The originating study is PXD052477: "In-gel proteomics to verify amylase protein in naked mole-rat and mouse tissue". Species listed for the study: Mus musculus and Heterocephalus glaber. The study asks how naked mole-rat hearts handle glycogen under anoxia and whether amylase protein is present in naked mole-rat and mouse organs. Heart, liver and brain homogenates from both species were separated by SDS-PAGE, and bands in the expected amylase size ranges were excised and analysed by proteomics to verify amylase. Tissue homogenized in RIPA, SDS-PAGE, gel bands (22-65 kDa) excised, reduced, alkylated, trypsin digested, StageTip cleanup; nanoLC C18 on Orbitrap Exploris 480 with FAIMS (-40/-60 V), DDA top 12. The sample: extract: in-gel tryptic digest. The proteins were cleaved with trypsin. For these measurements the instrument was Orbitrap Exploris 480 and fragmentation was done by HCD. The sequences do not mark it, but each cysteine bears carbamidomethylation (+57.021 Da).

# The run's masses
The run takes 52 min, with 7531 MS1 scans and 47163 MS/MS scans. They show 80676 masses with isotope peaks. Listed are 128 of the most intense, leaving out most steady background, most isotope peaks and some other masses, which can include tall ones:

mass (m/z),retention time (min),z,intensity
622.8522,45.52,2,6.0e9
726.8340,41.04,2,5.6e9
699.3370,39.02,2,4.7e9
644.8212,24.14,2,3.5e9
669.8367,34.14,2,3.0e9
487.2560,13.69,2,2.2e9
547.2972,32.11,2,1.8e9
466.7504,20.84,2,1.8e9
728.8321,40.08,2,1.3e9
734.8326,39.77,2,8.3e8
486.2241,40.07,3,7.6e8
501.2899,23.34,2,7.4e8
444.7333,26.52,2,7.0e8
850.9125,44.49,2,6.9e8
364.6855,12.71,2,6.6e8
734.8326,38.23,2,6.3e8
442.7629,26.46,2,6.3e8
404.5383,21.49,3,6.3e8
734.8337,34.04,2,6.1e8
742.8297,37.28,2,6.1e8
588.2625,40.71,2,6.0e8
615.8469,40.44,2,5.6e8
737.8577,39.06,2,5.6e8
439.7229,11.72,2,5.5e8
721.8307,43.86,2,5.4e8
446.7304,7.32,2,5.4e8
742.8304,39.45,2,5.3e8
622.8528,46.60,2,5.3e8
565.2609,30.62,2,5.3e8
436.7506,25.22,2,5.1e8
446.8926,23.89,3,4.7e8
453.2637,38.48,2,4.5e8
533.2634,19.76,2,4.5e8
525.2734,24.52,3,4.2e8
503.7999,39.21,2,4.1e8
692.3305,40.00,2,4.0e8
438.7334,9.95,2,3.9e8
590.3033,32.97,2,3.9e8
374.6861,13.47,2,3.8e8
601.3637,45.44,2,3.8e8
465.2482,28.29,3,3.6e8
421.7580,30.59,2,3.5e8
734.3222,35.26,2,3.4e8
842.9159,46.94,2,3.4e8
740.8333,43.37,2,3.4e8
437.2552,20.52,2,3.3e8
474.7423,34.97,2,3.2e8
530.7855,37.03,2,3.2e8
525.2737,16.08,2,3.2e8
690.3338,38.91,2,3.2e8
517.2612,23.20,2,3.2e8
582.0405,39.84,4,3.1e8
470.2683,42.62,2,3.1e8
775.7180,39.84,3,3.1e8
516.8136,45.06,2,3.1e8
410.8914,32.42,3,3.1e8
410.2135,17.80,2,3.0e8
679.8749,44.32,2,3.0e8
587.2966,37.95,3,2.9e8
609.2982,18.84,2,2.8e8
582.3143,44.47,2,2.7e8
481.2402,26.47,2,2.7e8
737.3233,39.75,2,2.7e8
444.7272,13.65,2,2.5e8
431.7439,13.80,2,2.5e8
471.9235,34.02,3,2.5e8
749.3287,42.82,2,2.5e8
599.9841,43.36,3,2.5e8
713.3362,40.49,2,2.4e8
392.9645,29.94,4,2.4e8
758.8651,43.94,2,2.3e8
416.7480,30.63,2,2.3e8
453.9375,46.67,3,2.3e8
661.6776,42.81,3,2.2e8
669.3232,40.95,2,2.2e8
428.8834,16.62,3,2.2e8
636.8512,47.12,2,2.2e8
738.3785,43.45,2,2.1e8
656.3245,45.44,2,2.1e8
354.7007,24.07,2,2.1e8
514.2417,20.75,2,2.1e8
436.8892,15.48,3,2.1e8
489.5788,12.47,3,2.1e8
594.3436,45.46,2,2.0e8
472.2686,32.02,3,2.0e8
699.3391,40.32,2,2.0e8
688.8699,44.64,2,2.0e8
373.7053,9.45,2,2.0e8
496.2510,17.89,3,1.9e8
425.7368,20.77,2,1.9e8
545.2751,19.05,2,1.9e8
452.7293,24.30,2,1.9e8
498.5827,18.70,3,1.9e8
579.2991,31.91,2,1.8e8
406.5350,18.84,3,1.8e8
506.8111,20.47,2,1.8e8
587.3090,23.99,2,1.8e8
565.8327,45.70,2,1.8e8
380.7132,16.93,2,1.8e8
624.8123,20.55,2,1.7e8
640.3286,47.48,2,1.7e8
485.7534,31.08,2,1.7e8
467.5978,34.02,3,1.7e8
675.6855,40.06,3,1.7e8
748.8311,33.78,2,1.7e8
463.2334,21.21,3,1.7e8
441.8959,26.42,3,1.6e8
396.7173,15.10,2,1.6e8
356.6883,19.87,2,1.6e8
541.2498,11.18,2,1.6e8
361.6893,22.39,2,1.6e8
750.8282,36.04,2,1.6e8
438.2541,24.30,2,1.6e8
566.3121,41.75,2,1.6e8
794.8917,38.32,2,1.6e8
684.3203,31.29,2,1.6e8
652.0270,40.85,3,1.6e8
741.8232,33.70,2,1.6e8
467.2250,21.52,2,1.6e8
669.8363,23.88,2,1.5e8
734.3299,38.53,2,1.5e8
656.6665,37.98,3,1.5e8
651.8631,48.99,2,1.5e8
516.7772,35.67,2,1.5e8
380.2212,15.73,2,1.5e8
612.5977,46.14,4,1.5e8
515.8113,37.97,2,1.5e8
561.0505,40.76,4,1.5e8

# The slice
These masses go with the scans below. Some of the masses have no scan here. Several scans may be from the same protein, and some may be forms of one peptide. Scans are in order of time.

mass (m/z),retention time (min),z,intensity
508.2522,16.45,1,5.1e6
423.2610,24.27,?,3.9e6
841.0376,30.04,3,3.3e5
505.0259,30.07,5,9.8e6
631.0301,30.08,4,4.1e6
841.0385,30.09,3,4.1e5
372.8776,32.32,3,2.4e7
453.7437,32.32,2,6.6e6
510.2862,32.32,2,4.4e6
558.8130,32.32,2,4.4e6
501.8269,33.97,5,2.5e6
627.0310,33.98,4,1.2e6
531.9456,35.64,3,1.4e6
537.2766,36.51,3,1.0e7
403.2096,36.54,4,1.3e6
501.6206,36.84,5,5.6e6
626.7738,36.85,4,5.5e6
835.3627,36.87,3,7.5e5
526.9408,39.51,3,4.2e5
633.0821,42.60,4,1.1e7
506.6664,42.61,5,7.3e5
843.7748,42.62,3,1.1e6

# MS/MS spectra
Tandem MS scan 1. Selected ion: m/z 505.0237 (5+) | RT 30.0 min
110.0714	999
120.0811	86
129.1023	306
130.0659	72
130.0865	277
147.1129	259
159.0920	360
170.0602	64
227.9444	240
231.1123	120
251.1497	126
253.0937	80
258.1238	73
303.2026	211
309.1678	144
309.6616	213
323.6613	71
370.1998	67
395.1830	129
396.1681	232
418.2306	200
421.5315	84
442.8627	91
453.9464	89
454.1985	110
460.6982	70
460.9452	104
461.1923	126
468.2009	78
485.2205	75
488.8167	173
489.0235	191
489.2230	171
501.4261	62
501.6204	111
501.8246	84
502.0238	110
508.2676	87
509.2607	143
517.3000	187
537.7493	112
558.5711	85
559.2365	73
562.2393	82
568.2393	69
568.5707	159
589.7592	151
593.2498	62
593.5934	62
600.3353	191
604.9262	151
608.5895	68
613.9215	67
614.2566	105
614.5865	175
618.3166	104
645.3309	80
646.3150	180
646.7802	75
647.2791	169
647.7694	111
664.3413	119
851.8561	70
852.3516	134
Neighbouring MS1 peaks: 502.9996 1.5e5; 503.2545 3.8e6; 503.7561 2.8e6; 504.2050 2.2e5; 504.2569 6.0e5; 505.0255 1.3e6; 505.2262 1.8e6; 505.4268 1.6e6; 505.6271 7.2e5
Ranked matches:
1. QFHLHWGSSDDHGSEHM[+15.9949]VDGVK, strong
Peak labels:
| m/z | ion |
|---|---|
| 110.0714 | imm. H |
| 159.0920 | imm. W |
| 129.1023 | y1-18 |
| 130.0865 | y1-17 |
| 147.1129 | y1 |
| 396.1681 | b3-17 |
| 303.2026 | y3 |
| 418.2306 | y4 |
| 600.3353 | y6-64 |
| 517.3000 | y5 |
| 646.3150 | b5-17 |
| 589.7592 | b10-17^2+ |
| 852.3516 | b15-17^2+ |
| 395.1830 | b3-18 |
| 251.1497 | int HL |
| 664.3413 | y6 |
| 537.7493 | y10^2+ |
| 501.6204 | prec-17^5+ |
| 502.0238 | prec-17^5+ iso2 |
| 442.8627 | y12^3+ |
| 508.2676 | b4-18 |
| 120.0811 | imm. F |
| 501.8246 | prec-17^5+ iso1 |
| 645.3309 | b5-18 |
| 253.0937 | int DH |
| 468.2009 | int HWGS |
| 646.7802 | b11-18^2+ |
| 258.1238 | b2-18 |
| 323.6613 | b5-17^2+ |
| 851.8561 | b15-18^2+ |
| 501.4261 | prec-18^5+ |

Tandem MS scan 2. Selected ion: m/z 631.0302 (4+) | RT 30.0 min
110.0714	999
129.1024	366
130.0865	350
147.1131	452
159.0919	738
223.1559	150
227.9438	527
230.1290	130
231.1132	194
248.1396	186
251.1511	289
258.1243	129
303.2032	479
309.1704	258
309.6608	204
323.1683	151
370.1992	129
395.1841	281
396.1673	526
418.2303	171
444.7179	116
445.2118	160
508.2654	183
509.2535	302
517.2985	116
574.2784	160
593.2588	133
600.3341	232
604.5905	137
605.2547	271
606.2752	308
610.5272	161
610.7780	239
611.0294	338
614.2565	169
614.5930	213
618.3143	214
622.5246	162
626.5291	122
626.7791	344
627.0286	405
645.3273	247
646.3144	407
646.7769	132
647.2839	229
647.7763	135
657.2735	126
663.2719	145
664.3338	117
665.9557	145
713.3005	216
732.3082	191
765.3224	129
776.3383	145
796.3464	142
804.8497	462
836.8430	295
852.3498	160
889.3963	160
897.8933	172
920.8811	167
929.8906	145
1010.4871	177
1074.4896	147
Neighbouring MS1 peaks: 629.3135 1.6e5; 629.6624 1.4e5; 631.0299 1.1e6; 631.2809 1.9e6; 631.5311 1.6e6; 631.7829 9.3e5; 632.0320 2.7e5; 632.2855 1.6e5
Same neutral mass as scan 1, in a different charge state and at about the same time. The peaks in common include scan 1's y1, y3, y4, y5 and y6.
Ranked matches:
1. QFHLHWGSSDDHGSEHM[+15.9949]VDGVK, very strong
Peak labels:
| m/z | ion |
|---|---|
| 110.0714 | imm. H |
| 159.0919 | imm. W |
| 396.1673 | b3-17 |
| 303.2032 | y3 |
| 804.8497 | y16-64^2+ |
| 147.1131 | y1 |
| 646.3144 | b5-17 |
| 627.0286 | prec-17^4+ iso1 |
| 129.1024 | y1-18 |
| 130.0865 | y1-17 |
| 626.7791 | prec-17^4+ |
| 606.2752 | y11^2+ |
| 509.2535 | b4-17 |
| 836.8430 | y16^2+ |
| 251.1511 | int HL |
| 395.1841 | b3-18 |
| 645.3273 | b5-18 |
| 600.3341 | y6-64 |
| 248.1396 | a2 |
| 508.2654 | b4-18 |
| 1010.4871 | y10-64 |
| 897.8933 | y17-64^2+ |
| 418.2303 | y4 |
| 920.8811 | b16-17^2+ |
| 574.2784 | y11-64^2+ |
| 852.3498 | b15-17^2+ |
| 445.2118 | b7-17^2+ |
| 323.1683 | b5-18^2+ |
| 223.1559 | int HL-28 |
| 1074.4896 | y10 |
| 929.8906 | y17^2+ |
| 796.3464 | b14^2+ |
| 646.7769 | b11-18^2+ |
| 258.1243 | b2-18 |
| 626.5291 | prec-18^4+ |
| 664.3338 | y6 |
| 444.7179 | b7-18^2+ |
| 517.2985 | y5 |

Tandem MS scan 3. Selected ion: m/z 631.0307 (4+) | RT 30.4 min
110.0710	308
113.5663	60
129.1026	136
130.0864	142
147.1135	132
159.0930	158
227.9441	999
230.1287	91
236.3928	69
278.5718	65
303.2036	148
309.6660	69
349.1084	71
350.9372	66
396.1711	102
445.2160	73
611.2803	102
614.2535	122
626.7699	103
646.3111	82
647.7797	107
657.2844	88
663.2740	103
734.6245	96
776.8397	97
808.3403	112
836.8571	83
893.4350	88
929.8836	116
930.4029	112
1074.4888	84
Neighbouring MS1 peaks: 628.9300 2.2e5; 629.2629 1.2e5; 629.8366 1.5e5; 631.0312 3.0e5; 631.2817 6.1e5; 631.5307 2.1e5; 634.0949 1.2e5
Same precursor as scan 2 and at about the same time. Recurring here: that scan's y1, y3, y10, y16^2+ and y17^2+.
Ranked matches:
1. QFHLHWGSSDDHGSEHM[+15.9949]VDGVK, strong
Peak labels:
| m/z | ion |
|---|---|
| 110.0710 | imm. H |
| 159.0930 | imm. W |
| 303.2036 | y3 |
| 130.0864 | y1-17 |
| 129.1026 | y1-18 |
| 147.1135 | y1 |
| 929.8836 | y17^2+ |
| 808.3403 | y15^2+ |
| 626.7699 | prec-17^4+ |
| 396.1711 | b3-17 |
| 1074.4888 | y10 |
| 836.8571 | y16^2+ |
| 646.3111 | b5-17 |
| 445.2160 | b7-17^2+ |

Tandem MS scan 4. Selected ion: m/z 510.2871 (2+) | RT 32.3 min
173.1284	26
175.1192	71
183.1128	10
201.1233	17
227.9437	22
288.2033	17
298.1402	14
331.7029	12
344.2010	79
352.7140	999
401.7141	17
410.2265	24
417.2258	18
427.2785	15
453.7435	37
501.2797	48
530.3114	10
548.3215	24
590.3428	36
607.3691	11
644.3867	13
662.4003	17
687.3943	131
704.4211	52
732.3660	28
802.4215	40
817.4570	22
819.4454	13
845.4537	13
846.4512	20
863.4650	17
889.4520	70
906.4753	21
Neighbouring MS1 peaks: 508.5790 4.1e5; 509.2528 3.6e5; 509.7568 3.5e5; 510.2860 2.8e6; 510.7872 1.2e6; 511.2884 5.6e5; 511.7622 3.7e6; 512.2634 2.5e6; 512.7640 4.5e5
Ranked matches:
1. LSDPYRLR, very strong
Peak labels:
| m/z | ion |
|---|---|
| 352.7140 | y5^2+ |
| 687.3943 | y5-17 |
| 344.2010 | y5-17^2+ |
| 175.1192 | y1 |
| 889.4520 | y7-17 |
| 704.4211 | y5 |
| 501.2797 | prec-18^2+ |
| 802.4215 | y6-17 |
| 453.7435 | y7^2+ |
| 590.3428 | y4-17 |
| 732.3660 | b6 |
| 173.1284 | a2 |
| 410.2265 | y6^2+ |
| 817.4570 | a7 |
| 906.4753 | y7 |
| 417.2258 | int PYR |
| 401.7141 | y6-17^2+ |
| 288.2033 | y2 |
| 201.1233 | b2 |
| 427.2785 | y3-17 |
| 298.1402 | b3-18 |
| 819.4454 | y6 |
| 845.4537 | b7 |
| 607.3691 | y4 |
| 183.1128 | b2-18 |
| 530.3114 | int PYRL |

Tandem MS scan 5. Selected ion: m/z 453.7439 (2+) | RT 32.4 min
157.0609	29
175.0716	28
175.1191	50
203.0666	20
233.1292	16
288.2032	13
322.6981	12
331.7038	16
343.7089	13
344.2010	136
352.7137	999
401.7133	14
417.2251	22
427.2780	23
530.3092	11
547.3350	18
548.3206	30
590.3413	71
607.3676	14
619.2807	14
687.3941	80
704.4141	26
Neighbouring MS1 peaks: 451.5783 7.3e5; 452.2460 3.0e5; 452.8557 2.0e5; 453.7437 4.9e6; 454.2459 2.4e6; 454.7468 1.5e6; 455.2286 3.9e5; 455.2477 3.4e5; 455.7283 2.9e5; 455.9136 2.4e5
Relative to scan 4, the neutral mass is about 113.09 Da lighter. The two peak together, so the shorter may have broken off the longer in the ion source. The peaks in common include scan 4's y1, y2, y4, y5 and y5^2+. Shifted by that mass: scan 4's b6 to 619.2807 (b5 here).
Ranked matches:
1. SDPYRLR, strong
Peak labels:
| m/z | ion |
|---|---|
| 352.7137 | y5^2+ |
| 344.2010 | y5-17^2+ |
| 687.3941 | y5-17 |
| 590.3413 | y4-17 |
| 175.1191 | y1 |
| 175.0716 | a2 |
| 704.4141 | y5 |
| 427.2780 | y3-17 |
| 417.2251 | int PYR |
| 203.0666 | b2 |
| 607.3676 | y4 |
| 619.2807 | b5 |
| 401.7133 | y6-17^2+ |
| 288.2032 | y2 |
| 530.3092 | int PYRL |

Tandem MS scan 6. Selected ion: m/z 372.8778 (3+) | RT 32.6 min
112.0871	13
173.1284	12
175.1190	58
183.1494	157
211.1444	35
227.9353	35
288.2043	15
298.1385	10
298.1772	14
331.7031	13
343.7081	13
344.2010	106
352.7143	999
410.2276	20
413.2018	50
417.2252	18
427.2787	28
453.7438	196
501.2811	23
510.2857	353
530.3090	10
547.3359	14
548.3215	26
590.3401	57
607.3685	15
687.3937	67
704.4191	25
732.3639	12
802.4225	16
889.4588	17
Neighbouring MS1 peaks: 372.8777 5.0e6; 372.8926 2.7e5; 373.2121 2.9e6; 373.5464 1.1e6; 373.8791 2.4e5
Relative to scan 4, this peptide measures about 97.05 Da heavier. The two peak together, so the shorter may have broken off the longer in the ion source. Recurring here: that scan's y1, y2, y4, y5, y5^2+, y6^2+ and y7^2+. Moved by the same mass: scan 4's b2 to 298.1772 (b3 here).
Ranked matches:
1. PLSDPYRLR, very strong
Peak labels:
| m/z | ion |
|---|---|
| 352.7143 | y5^2+ |
| 510.2857 | y8^2+ |
| 453.7438 | y7^2+ |
| 183.1494 | a2 |
| 344.2010 | y5-17^2+ |
| 687.3937 | y5-17 |
| 175.1190 | y1 |
| 590.3401 | y4-17 |
| 413.2018 | b4 |
| 211.1444 | b2 |
| 427.2787 | y3-17 |
| 704.4191 | y5 |
| 501.2811 | y8-18^2+ |
| 410.2276 | y6^2+ |
| 417.2252 | int PYR |
| 889.4588 | y7-17 |
| 802.4225 | y6-17 |
| 288.2043 | y2 |
| 607.3685 | y4 |
| 298.1772 | b3 |
| 112.0871 | imm. R-17 |
| 530.3090 | int PYRL |

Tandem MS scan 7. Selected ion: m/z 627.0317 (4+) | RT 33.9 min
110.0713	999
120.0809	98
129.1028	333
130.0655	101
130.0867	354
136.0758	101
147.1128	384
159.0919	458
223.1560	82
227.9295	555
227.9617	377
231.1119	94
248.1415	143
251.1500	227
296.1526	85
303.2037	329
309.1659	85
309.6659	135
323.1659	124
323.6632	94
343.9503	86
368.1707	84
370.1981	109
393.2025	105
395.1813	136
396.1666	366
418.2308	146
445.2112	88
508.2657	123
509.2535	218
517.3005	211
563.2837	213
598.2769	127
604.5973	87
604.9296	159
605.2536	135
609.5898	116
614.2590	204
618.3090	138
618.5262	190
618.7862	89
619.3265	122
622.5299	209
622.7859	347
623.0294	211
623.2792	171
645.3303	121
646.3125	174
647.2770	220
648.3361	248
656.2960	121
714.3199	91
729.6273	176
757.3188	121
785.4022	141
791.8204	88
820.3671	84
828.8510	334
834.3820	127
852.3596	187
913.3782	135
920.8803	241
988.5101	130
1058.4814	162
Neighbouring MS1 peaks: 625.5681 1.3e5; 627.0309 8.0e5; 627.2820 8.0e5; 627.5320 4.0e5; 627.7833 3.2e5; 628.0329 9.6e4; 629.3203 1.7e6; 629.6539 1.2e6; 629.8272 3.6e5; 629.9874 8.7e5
Relative to scan 1, the neutral mass is about 15.98 Da lighter. The peaks in common include that scan's y1, y3, y4 and y5.
Ranked matches:
1. QFHLHWGSSDDHGSEHMVDGVK, strong
Peak labels:
| m/z | ion |
|---|---|
| 110.0713 | imm. H |
| 159.0919 | imm. W |
| 147.1128 | y1 |
| 396.1666 | b3-17 |
| 130.0867 | y1-17 |
| 622.7859 | prec-17^4+ |
| 828.8510 | y16^2+ |
| 129.1028 | y1-18 |
| 303.2037 | y3 |
| 648.3361 | y6 |
| 920.8803 | b16-17^2+ |
| 251.1500 | int HL |
| 647.2770 | b11-17^2+ |
| 509.2535 | b4-17 |
| 517.3005 | y5 |
| 622.5299 | prec-18^4+ |
| 852.3596 | b15-17^2+ |
| 646.3125 | b5-17 |
| 1058.4814 | y10 |
| 418.2308 | y4 |
| 248.1415 | a2 |
| 785.4022 | y7 |
| 395.1813 | b3-18 |
| 913.3782 | y17-17^2+ |
| 598.2769 | b10^2+ |
| 323.1659 | b5-18^2+ |
| 508.2657 | b4-18 |
| 645.3303 | b5-18 |
| 393.2025 | y7^2+ |
| 120.0809 | imm. F |
| 323.6632 | b5-17^2+ |
| 445.2112 | b7-17^2+ |
| 791.8204 | y15-17^2+ |
| 223.1560 | int HL-28 |

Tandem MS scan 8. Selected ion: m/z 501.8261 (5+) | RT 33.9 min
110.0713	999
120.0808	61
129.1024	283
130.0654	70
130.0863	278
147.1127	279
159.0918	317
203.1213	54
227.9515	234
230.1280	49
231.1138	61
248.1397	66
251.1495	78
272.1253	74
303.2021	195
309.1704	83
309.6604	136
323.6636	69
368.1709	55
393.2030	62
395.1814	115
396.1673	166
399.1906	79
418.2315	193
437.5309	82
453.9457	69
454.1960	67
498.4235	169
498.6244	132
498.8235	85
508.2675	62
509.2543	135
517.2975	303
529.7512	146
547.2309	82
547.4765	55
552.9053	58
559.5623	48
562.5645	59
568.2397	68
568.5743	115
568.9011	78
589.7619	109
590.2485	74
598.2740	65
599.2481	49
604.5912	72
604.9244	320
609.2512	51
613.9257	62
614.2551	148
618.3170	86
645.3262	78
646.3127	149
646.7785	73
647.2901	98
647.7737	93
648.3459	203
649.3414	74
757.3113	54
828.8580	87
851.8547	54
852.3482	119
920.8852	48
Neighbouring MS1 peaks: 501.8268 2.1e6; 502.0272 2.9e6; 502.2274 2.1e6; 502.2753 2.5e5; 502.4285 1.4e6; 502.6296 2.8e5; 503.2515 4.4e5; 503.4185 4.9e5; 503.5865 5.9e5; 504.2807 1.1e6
The same neutral mass as scan 7, at another charge and at about the same time. The peaks in common include that scan's b10^2+, y1, y3, y4, y5, y6, y7^2+ and y16^2+.
Ranked matches:
1. QFHLHWGSSDDHGSEHMVDGVK, strong
Peak labels:
| m/z | ion |
|---|---|
| 110.0713 | imm. H |
| 159.0918 | imm. W |
| 517.2975 | y5 |
| 129.1024 | y1-18 |
| 147.1127 | y1 |
| 130.0863 | y1-17 |
| 648.3459 | y6 |
| 303.2021 | y3 |
| 418.2315 | y4 |
| 498.4235 | prec-17^5+ |
| 396.1673 | b3-17 |
| 646.3127 | b5-17 |
| 529.7512 | y10^2+ |
| 509.2543 | b4-17 |
| 498.6244 | prec-17^5+ iso1 |
| 852.3482 | b15-17^2+ |
| 395.1814 | b3-18 |
| 589.7619 | b10-17^2+ |
| 647.2901 | y12-17^2+ |
| 828.8580 | y16^2+ |
| 498.8235 | prec-17^5+ iso2 |
| 437.5309 | b11^3+ |
| 399.1906 | y11^3+ |
| 251.1495 | int HL |
| 645.3262 | b5-18 |
| 272.1253 | int VDG |
| 646.7785 | b11-18^2+ |
| 323.6636 | b5-17^2+ |
| 248.1397 | a2 |
| 598.2740 | b10^2+ |
| 508.2675 | b4-18 |
| 393.2030 | y7^2+ |
| 120.0808 | imm. F |
| 552.9053 | y16^3+ |
| 851.8547 | b15-18^2+ |
| 920.8852 | b16-17^2+ |

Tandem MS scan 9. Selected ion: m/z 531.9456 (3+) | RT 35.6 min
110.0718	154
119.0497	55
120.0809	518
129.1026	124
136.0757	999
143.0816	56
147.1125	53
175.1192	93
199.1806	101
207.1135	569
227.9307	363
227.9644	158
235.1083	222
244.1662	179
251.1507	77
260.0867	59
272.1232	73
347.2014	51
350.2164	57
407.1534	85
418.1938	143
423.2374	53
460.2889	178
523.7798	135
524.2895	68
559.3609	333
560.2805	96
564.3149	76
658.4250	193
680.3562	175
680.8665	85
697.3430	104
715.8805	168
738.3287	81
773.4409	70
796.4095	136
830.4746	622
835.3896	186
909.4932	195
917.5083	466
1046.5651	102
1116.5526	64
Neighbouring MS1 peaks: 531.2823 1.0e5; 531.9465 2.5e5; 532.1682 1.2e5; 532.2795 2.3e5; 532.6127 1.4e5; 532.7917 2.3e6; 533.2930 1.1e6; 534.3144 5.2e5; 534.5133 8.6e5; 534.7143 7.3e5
Ranked matches:
1. YAAELHLVHW[+15.9949]NPK, moderate
Peak labels:
| m/z | ion |
|---|---|
| 136.0757 | imm. Y |
| 207.1135 | a2 |
| 235.1083 | b2 |
| 909.4932 | y7 |
| 244.1662 | y2 |
| 680.3562 | y11^2+ |
| 715.8805 | y12^2+ |
| 110.0718 | imm. H |
| 796.4095 | y6 |
| 523.7798 | y8^2+ |
| 129.1026 | y1-18 |
| 697.3430 | y5 |
| 1046.5651 | y8 |
| 560.2805 | y4 |
| 251.1507 | int LH |
| 272.1232 | int AAE |
| 350.2164 | int HLV |
| 143.0816 | int AA |
| 147.1125 | y1 |

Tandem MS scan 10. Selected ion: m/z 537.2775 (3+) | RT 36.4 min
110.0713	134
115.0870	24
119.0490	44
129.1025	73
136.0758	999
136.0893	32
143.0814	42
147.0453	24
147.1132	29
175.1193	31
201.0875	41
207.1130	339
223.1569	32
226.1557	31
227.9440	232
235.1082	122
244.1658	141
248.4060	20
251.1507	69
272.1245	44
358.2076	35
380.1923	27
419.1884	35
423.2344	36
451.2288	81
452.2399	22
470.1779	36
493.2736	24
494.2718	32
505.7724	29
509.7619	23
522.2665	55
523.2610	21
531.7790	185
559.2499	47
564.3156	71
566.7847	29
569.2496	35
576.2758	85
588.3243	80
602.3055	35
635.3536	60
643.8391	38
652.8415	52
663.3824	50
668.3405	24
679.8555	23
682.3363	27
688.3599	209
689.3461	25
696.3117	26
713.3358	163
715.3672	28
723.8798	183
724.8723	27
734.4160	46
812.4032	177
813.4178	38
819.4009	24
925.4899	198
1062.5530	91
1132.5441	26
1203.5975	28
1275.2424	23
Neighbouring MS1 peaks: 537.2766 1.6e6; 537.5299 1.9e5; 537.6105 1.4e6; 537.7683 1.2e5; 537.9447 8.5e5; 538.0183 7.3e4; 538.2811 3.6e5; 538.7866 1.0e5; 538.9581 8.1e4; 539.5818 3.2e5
Ranked matches:
1. YAAELHLVHW[+31.9898]NPK, strong
Peak labels:
| m/z | ion |
|---|---|
| 136.0758 | imm. Y |
| 207.1130 | a2 |
| 688.3599 | y11^2+ |
| 925.4899 | y7 |
| 531.7790 | y8^2+ |
| 723.8798 | y12^2+ |
| 812.4032 | y6 |
| 713.3358 | y5 |
| 244.1658 | y2 |
| 110.0713 | imm. H |
| 235.1082 | b2 |
| 1062.5530 | y8 |
| 576.2758 | y4 |
| 451.2288 | int AELH |
| 588.3243 | y9^2+ |
| 129.1025 | y1-18 |
| 251.1507 | int LH |
| 652.8415 | y10^2+ |
| 559.2499 | y4-17 |
| 272.1245 | int AAE |
| 143.0814 | int AA |
| 201.0875 | int AE |
| 643.8391 | y10-18^2+ |
| 470.1779 | int HW[+31.9898]N |
| 569.2496 | int VHW[+31.9898]N |
| 358.2076 | y3 |
| 223.1569 | int LH-28 |
| 226.1557 | y2-18 |
| 147.1132 | y1 |
| 715.3672 | y12-17^2+ |
| 380.1923 | int ELH |
| 696.3117 | y5-17 |
| 115.0870 | int AA-28 |
| 493.2736 | int ELHL |
| 523.2610 | y8-17^2+ |

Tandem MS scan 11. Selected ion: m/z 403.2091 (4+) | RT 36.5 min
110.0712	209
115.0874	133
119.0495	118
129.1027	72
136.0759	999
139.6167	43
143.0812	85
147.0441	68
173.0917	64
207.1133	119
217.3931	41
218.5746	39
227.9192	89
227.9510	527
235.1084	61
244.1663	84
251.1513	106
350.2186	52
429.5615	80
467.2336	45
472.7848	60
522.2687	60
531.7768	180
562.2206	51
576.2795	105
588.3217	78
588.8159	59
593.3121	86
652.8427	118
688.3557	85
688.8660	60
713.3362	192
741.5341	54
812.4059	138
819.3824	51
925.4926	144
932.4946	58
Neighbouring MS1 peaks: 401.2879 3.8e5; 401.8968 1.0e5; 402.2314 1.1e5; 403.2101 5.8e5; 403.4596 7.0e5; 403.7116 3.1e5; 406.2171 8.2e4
Same neutral mass as scan 10, in a different charge state and at about the same time. Shared peaks include that scan's y4, y5, y6, y7, y8^2+, y9^2+, y10^2+ and y11^2+.
Ranked matches:
1. YAAELHLVHW[+31.9898]NPK, strong
Peak labels:
| m/z | ion |
|---|---|
| 136.0759 | imm. Y |
| 110.0712 | imm. H |
| 713.3362 | y5 |
| 531.7768 | y8^2+ |
| 925.4926 | y7 |
| 812.4059 | y6 |
| 115.0874 | int AA-28 |
| 207.1133 | a2 |
| 652.8427 | y10^2+ |
| 251.1513 | int LH |
| 576.2795 | y4 |
| 143.0812 | int AA |
| 688.3557 | y11^2+ |
| 244.1663 | y2 |
| 588.3217 | y9^2+ |
| 129.1027 | y1-18 |
| 235.1084 | b2 |
| 350.2186 | int HLV |

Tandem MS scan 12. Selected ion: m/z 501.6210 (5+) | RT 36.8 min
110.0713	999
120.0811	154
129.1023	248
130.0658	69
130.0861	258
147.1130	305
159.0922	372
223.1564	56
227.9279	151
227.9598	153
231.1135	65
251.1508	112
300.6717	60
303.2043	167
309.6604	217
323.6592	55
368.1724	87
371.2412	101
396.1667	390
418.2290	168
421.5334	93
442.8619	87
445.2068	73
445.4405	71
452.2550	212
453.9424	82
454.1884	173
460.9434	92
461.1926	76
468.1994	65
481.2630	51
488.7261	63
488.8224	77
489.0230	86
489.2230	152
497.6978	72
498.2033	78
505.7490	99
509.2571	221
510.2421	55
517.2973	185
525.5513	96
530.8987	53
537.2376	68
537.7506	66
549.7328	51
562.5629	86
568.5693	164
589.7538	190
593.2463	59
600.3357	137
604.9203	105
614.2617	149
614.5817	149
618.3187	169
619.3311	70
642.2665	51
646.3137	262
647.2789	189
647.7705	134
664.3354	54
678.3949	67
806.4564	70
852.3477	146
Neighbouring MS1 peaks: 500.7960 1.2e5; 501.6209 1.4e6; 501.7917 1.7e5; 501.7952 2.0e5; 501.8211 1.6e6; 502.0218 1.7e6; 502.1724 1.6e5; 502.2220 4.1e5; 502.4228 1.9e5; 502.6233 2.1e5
Relative to scan 1, the neutral mass is about 17.01 Da lighter. The peaks in common include scan 1's y1, y3, y4, y5, y6, y10^2+ and y12^3+.
Ranked matches:
1. [-17.0265]-QFHLHWGSSDDHGSEHM[+15.9949]VDGVK, very strong
Peak labels:
| m/z | ion |
|---|---|
| 110.0713 | imm. H |
| 396.1667 | b3 |
| 159.0922 | imm. W |
| 147.1130 | y1 |
| 646.3137 | b5 |
| 130.0861 | y1-17 |
| 129.1023 | y1-18 |
| 509.2571 | b4 |
| 589.7538 | b10^2+ |
| 647.2789 | b11^2+ |
| 517.2973 | y5 |
| 618.3187 | a5 |
| 418.2290 | y4 |
| 303.2043 | y3 |
| 568.5693 | b15^3+ |
| 120.0811 | imm. F |
| 489.2230 | prec-64^5+ iso2 |
| 614.2617 | b16^3+ |
| 852.3477 | b15^2+ |
| 600.3357 | y6-64 |
| 251.1508 | int HL |
| 505.7490 | y10-64^2+ |
| 525.5513 | b14^3+ |
| 368.1724 | a3 |
| 442.8619 | y12^3+ |
| 489.0230 | prec-64^5+ iso1 |
| 488.8224 | prec-64^5+ |
| 445.2068 | b7^2+ |
| 537.7506 | y10^2+ |
| 468.1994 | int HWGS |
| 231.1135 | a2 |
| 488.7261 | b8^2+ |
| 223.1564 | int HL-28 |
| 323.6592 | b5^2+ |
| 664.3354 | y6 |

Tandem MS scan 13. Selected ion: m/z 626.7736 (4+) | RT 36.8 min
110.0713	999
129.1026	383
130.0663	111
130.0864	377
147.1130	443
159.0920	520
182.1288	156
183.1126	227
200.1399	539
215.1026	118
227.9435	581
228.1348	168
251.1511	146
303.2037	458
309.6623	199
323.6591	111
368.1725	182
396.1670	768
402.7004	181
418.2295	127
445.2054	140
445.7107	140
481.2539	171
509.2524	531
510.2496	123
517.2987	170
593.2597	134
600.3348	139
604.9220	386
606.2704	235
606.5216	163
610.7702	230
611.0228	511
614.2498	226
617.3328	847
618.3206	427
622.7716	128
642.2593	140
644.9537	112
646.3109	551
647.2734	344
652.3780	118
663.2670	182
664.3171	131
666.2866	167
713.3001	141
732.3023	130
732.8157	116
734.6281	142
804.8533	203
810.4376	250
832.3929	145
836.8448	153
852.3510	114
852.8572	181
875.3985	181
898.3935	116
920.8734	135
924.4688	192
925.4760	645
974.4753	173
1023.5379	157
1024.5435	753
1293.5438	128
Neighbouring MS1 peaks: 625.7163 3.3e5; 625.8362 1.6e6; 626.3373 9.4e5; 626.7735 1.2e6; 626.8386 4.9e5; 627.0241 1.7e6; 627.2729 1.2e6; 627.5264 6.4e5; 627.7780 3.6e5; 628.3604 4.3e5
The same neutral mass as scan 12, at another charge and at about the same time. The peaks in common include that scan's b7^2+, b11^2+, b15^2+, b16^3+, y1, y3, y4 and y5.
Ranked matches:
1. [-17.0265]-QFHLHWGSSDDHGSEHM[+15.9949]VDGVK, very strong
Peak labels:
| m/z | ion |
|---|---|
| 110.0713 | imm. H |
| 396.1670 | b3 |
| 646.3109 | b5 |
| 509.2524 | b4 |
| 159.0920 | imm. W |
| 611.0228 | prec-64^4+ iso1 |
| 303.2037 | y3 |
| 147.1130 | y1 |
| 129.1026 | y1-18 |
| 130.0864 | y1-17 |
| 647.2734 | b11^2+ |
| 606.2704 | y11^2+ |
| 610.7702 | prec-64^4+ |
| 614.2498 | b16^3+ |
| 804.8533 | y16-64^2+ |
| 368.1725 | a3 |
| 663.2670 | b17^3+ |
| 852.8572 | b15^2+ iso1 |
| 481.2539 | a4 |
| 517.2987 | y5 |
| 836.8448 | y16^2+ |
| 251.1511 | int HL |
| 832.3929 | b6 |
| 734.6281 | b19^3+ |
| 445.7107 | b7^2+ iso1 |
| 445.2054 | b7^2+ |
| 600.3348 | y6-64 |
| 920.8734 | b16^2+ |
| 1293.5438 | b11 |
| 418.2295 | y4 |
| 215.1026 | int VD |
| 852.3510 | b15^2+ |
| 323.6591 | b5^2+ |

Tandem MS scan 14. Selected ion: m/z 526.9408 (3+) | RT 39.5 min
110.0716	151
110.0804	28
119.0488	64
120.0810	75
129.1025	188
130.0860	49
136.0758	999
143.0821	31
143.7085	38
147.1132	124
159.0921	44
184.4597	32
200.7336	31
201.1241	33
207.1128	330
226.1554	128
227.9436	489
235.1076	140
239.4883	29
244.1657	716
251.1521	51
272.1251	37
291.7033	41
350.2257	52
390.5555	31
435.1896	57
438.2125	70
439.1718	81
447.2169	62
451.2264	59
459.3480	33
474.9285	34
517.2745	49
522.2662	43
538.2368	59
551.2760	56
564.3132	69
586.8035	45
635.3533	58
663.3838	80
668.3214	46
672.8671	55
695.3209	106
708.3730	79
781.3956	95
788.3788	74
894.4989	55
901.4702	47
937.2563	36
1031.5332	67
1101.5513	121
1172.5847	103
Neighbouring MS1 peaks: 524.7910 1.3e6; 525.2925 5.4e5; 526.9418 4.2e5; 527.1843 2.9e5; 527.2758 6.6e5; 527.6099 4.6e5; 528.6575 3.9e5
Compared with scan 11, this peptide measures about 31.01 Da lighter. Shared peaks include that scan's b2 and y2. Shifted by that mass, divided by the ion's charge: scan 11's y6 to 781.3956, y7 to 894.4989, y11^2+ to 672.8671.
Ranked matches:
1. YAAELHLVHWN[+0.9840]PK, strong
Peak labels:
| m/z | ion |
|---|---|
| 136.0758 | imm. Y |
| 244.1657 | y2 |
| 207.1128 | a2 |
| 129.1025 | y1-18 |
| 110.0716 | imm. H |
| 235.1076 | b2 |
| 226.1554 | y2-18 |
| 147.1132 | y1 |
| 781.3956 | y6 |
| 439.1718 | int HWN[+0.9840] |
| 708.3730 | y12^2+ |
| 564.3132 | y9-17^2+ |
| 1031.5332 | y8 |
| 538.2368 | int VHWN[+0.9840] |
| 451.2264 | int AELH |
| 435.1896 | b4 |
| 672.8671 | y11^2+ |
| 894.4989 | y7 |
| 251.1521 | int LH |
| 130.0860 | y1-17 |
| 668.3214 | b11^2+ |
| 159.0921 | imm. W |
| 272.1251 | int AAE |
| 143.0821 | int AA |

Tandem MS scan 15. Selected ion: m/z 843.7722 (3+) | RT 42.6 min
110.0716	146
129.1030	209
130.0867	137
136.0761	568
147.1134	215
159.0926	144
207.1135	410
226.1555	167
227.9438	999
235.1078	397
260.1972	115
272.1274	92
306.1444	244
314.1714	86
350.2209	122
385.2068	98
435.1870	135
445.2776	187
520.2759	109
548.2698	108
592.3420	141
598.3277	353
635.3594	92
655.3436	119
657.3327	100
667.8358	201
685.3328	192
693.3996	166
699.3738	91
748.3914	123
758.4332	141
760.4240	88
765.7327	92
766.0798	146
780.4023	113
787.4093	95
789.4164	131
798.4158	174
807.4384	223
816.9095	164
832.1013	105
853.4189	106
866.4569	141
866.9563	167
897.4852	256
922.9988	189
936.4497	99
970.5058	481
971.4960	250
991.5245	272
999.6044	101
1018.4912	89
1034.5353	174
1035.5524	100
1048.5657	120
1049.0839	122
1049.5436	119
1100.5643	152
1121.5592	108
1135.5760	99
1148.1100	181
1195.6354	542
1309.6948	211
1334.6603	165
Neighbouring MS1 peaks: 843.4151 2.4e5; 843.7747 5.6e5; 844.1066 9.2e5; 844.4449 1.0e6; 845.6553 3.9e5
Compared with scan 10, this peptide measures about 919.48 Da heavier. Recurring here: scan 10's b2 and y1. Moved by the same mass, divided by the ion's charge: that scan's y8^2+ to 991.5245 (y17^2+ here), y11^2+ to 1148.1100 (y20^2+ here).
Ranked matches:
1. YAAELHLVHWNPKYNTFGGALK, very strong
Peak labels:
| m/z | ion |
|---|---|
| 136.0761 | imm. Y |
| 1195.6354 | y11 |
| 970.5058 | y9 |
| 207.1135 | a2 |
| 235.1078 | b2 |
| 598.3277 | y11^2+ |
| 991.5245 | y17^2+ |
| 897.4852 | b8 |
| 306.1444 | b3 |
| 807.4384 | y8 |
| 147.1134 | y1 |
| 1309.6948 | y12 |
| 129.1030 | y1-18 |
| 667.8358 | b11^2+ |
| 685.3328 | b6 |
| 922.9988 | y16^2+ |
| 445.2776 | y5 |
| 1148.1100 | y20^2+ |
| 1034.5353 | b9 |
| 798.4158 | b7 |
| 866.9563 | y15^2+ iso1 |
| 226.1555 | int PK |
| 693.3996 | y7 |
| 1334.6603 | b11 |
| 816.9095 | y14^2+ |
| 110.0716 | imm. H |
| 159.0926 | imm. W |
| 866.4569 | y15^2+ |
| 592.3420 | y6 |
| 130.0867 | y1-17 |
| 435.1870 | b4 |
| 789.4164 | y8-18 |
| 748.3914 | y13^2+ |
| 350.2209 | int HLV |
| 655.3436 | y12^2+ |
| 260.1972 | y2 |
| 780.4023 | b13^2+ |
| 520.2759 | a5 |
| 548.2698 | b5 |
| 853.4189 | b14-17^2+ |
| 657.3327 | a6 |
| 1135.5760 | b20^2+ |
| 385.2068 | int AAEL |
| 314.1714 | int AEL |

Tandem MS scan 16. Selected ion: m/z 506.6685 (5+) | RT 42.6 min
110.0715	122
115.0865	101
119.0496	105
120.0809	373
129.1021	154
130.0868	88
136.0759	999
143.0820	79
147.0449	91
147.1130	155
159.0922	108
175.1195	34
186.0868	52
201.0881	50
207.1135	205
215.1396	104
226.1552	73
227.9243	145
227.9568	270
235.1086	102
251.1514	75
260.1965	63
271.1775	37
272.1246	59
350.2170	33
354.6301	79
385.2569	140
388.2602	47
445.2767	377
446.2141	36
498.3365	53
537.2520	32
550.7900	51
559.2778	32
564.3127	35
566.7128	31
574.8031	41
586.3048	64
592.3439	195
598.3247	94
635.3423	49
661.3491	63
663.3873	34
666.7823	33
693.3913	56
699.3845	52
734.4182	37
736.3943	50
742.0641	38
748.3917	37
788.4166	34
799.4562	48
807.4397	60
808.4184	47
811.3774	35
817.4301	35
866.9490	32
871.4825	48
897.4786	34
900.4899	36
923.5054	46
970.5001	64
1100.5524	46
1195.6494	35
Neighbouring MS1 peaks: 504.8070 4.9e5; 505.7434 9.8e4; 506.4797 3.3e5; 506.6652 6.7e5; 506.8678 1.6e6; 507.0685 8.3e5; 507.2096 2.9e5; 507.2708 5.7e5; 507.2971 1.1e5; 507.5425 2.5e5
The same neutral mass as scan 15, in a different charge state and at about the same time. Shared peaks include scan 15's y5, y6, y7, y8, y9, y11, y11^2+ and y13^2+.
Ranked matches:
1. YAAELHLVHWNPKYNTFGGALK, very strong
Peak labels:
| m/z | ion |
|---|---|
| 136.0759 | imm. Y |
| 445.2767 | y5 |
| 120.0809 | imm. F |
| 207.1135 | a2 |
| 592.3439 | y6 |
| 147.1130 | y1 |
| 129.1021 | y1-18 |
| 110.0715 | imm. H |
| 159.0922 | imm. W |
| 235.1086 | b2 |
| 115.0865 | int AA-28 |
| 598.3247 | y11^2+ |
| 130.0868 | y1-17 |
| 143.0820 | int AA |
| 251.1514 | int LH |
| 226.1552 | int PK |
| 970.5001 | y9 |
| 661.3491 | y17^3+ |
| 260.1965 | y2 |
| 807.4397 | y8 |
| 272.1246 | int AAE |
| 693.3913 | y7 |
| 186.0868 | int GGA |
| 201.0881 | int AE |
| 808.4184 | y14-17^2+ |
| 388.2602 | y4 |
| 742.0641 | y19^3+ |
| 748.3917 | y13^2+ |
| 1195.6494 | y11 |
| 897.4786 | b8 |
| 350.2170 | int HLV |

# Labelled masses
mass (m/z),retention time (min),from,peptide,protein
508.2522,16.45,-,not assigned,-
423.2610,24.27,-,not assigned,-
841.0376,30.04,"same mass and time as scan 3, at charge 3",QFHLHWGSSDDHGSEHM[+15.9949]VDGVK,CA3
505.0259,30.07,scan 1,QFHLHWGSSDDHGSEHM[+15.9949]VDGVK,CA3
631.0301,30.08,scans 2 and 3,QFHLHWGSSDDHGSEHM[+15.9949]VDGVK,CA3
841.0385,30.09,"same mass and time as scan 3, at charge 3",QFHLHWGSSDDHGSEHM[+15.9949]VDGVK,CA3
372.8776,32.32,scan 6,PLSDPYRLR,CA3
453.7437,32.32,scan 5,SDPYRLR,CA3
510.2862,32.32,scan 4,LSDPYRLR,CA3
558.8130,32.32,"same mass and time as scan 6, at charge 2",PLSDPYRLR,CA3
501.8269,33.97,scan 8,QFHLHWGSSDDHGSEHMVDGVK,CA3
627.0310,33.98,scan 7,QFHLHWGSSDDHGSEHMVDGVK,CA3
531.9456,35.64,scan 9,YAAELHLVHW[+15.9949]NPK (uncertain),"CA3, if the peptide is right"
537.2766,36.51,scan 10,YAAELHLVHW[+31.9898]NPK,CA3
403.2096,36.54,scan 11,YAAELHLVHW[+31.9898]NPK,CA3
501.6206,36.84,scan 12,[-17.0265]-QFHLHWGSSDDHGSEHM[+15.9949]VDGVK,CA3
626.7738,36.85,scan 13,[-17.0265]-QFHLHWGSSDDHGSEHM[+15.9949]VDGVK,CA3
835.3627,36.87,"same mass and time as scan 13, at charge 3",[-17.0265]-QFHLHWGSSDDHGSEHM[+15.9949]VDGVK,CA3
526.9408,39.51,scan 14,YAAELHLVHWN[+0.9840]PK,CA3
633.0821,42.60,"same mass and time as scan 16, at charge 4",YAAELHLVHWNPKYNTFGGALK,CA3
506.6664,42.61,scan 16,YAAELHLVHWNPKYNTFGGALK,CA3
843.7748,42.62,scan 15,YAAELHLVHWNPKYNTFGGALK,CA3

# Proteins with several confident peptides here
- Scans 1, 2, 3, 4, 5, 6, 7, 8, 10, 11, 12, 13, 14, 15 and 16: 6 peptides of Carbonic anhydrase (CA3, A0A0P6IYI5, Heterocephalus glaber). These scans cover residues 118-170 of its 295 residues. Scan 9 may belong here too.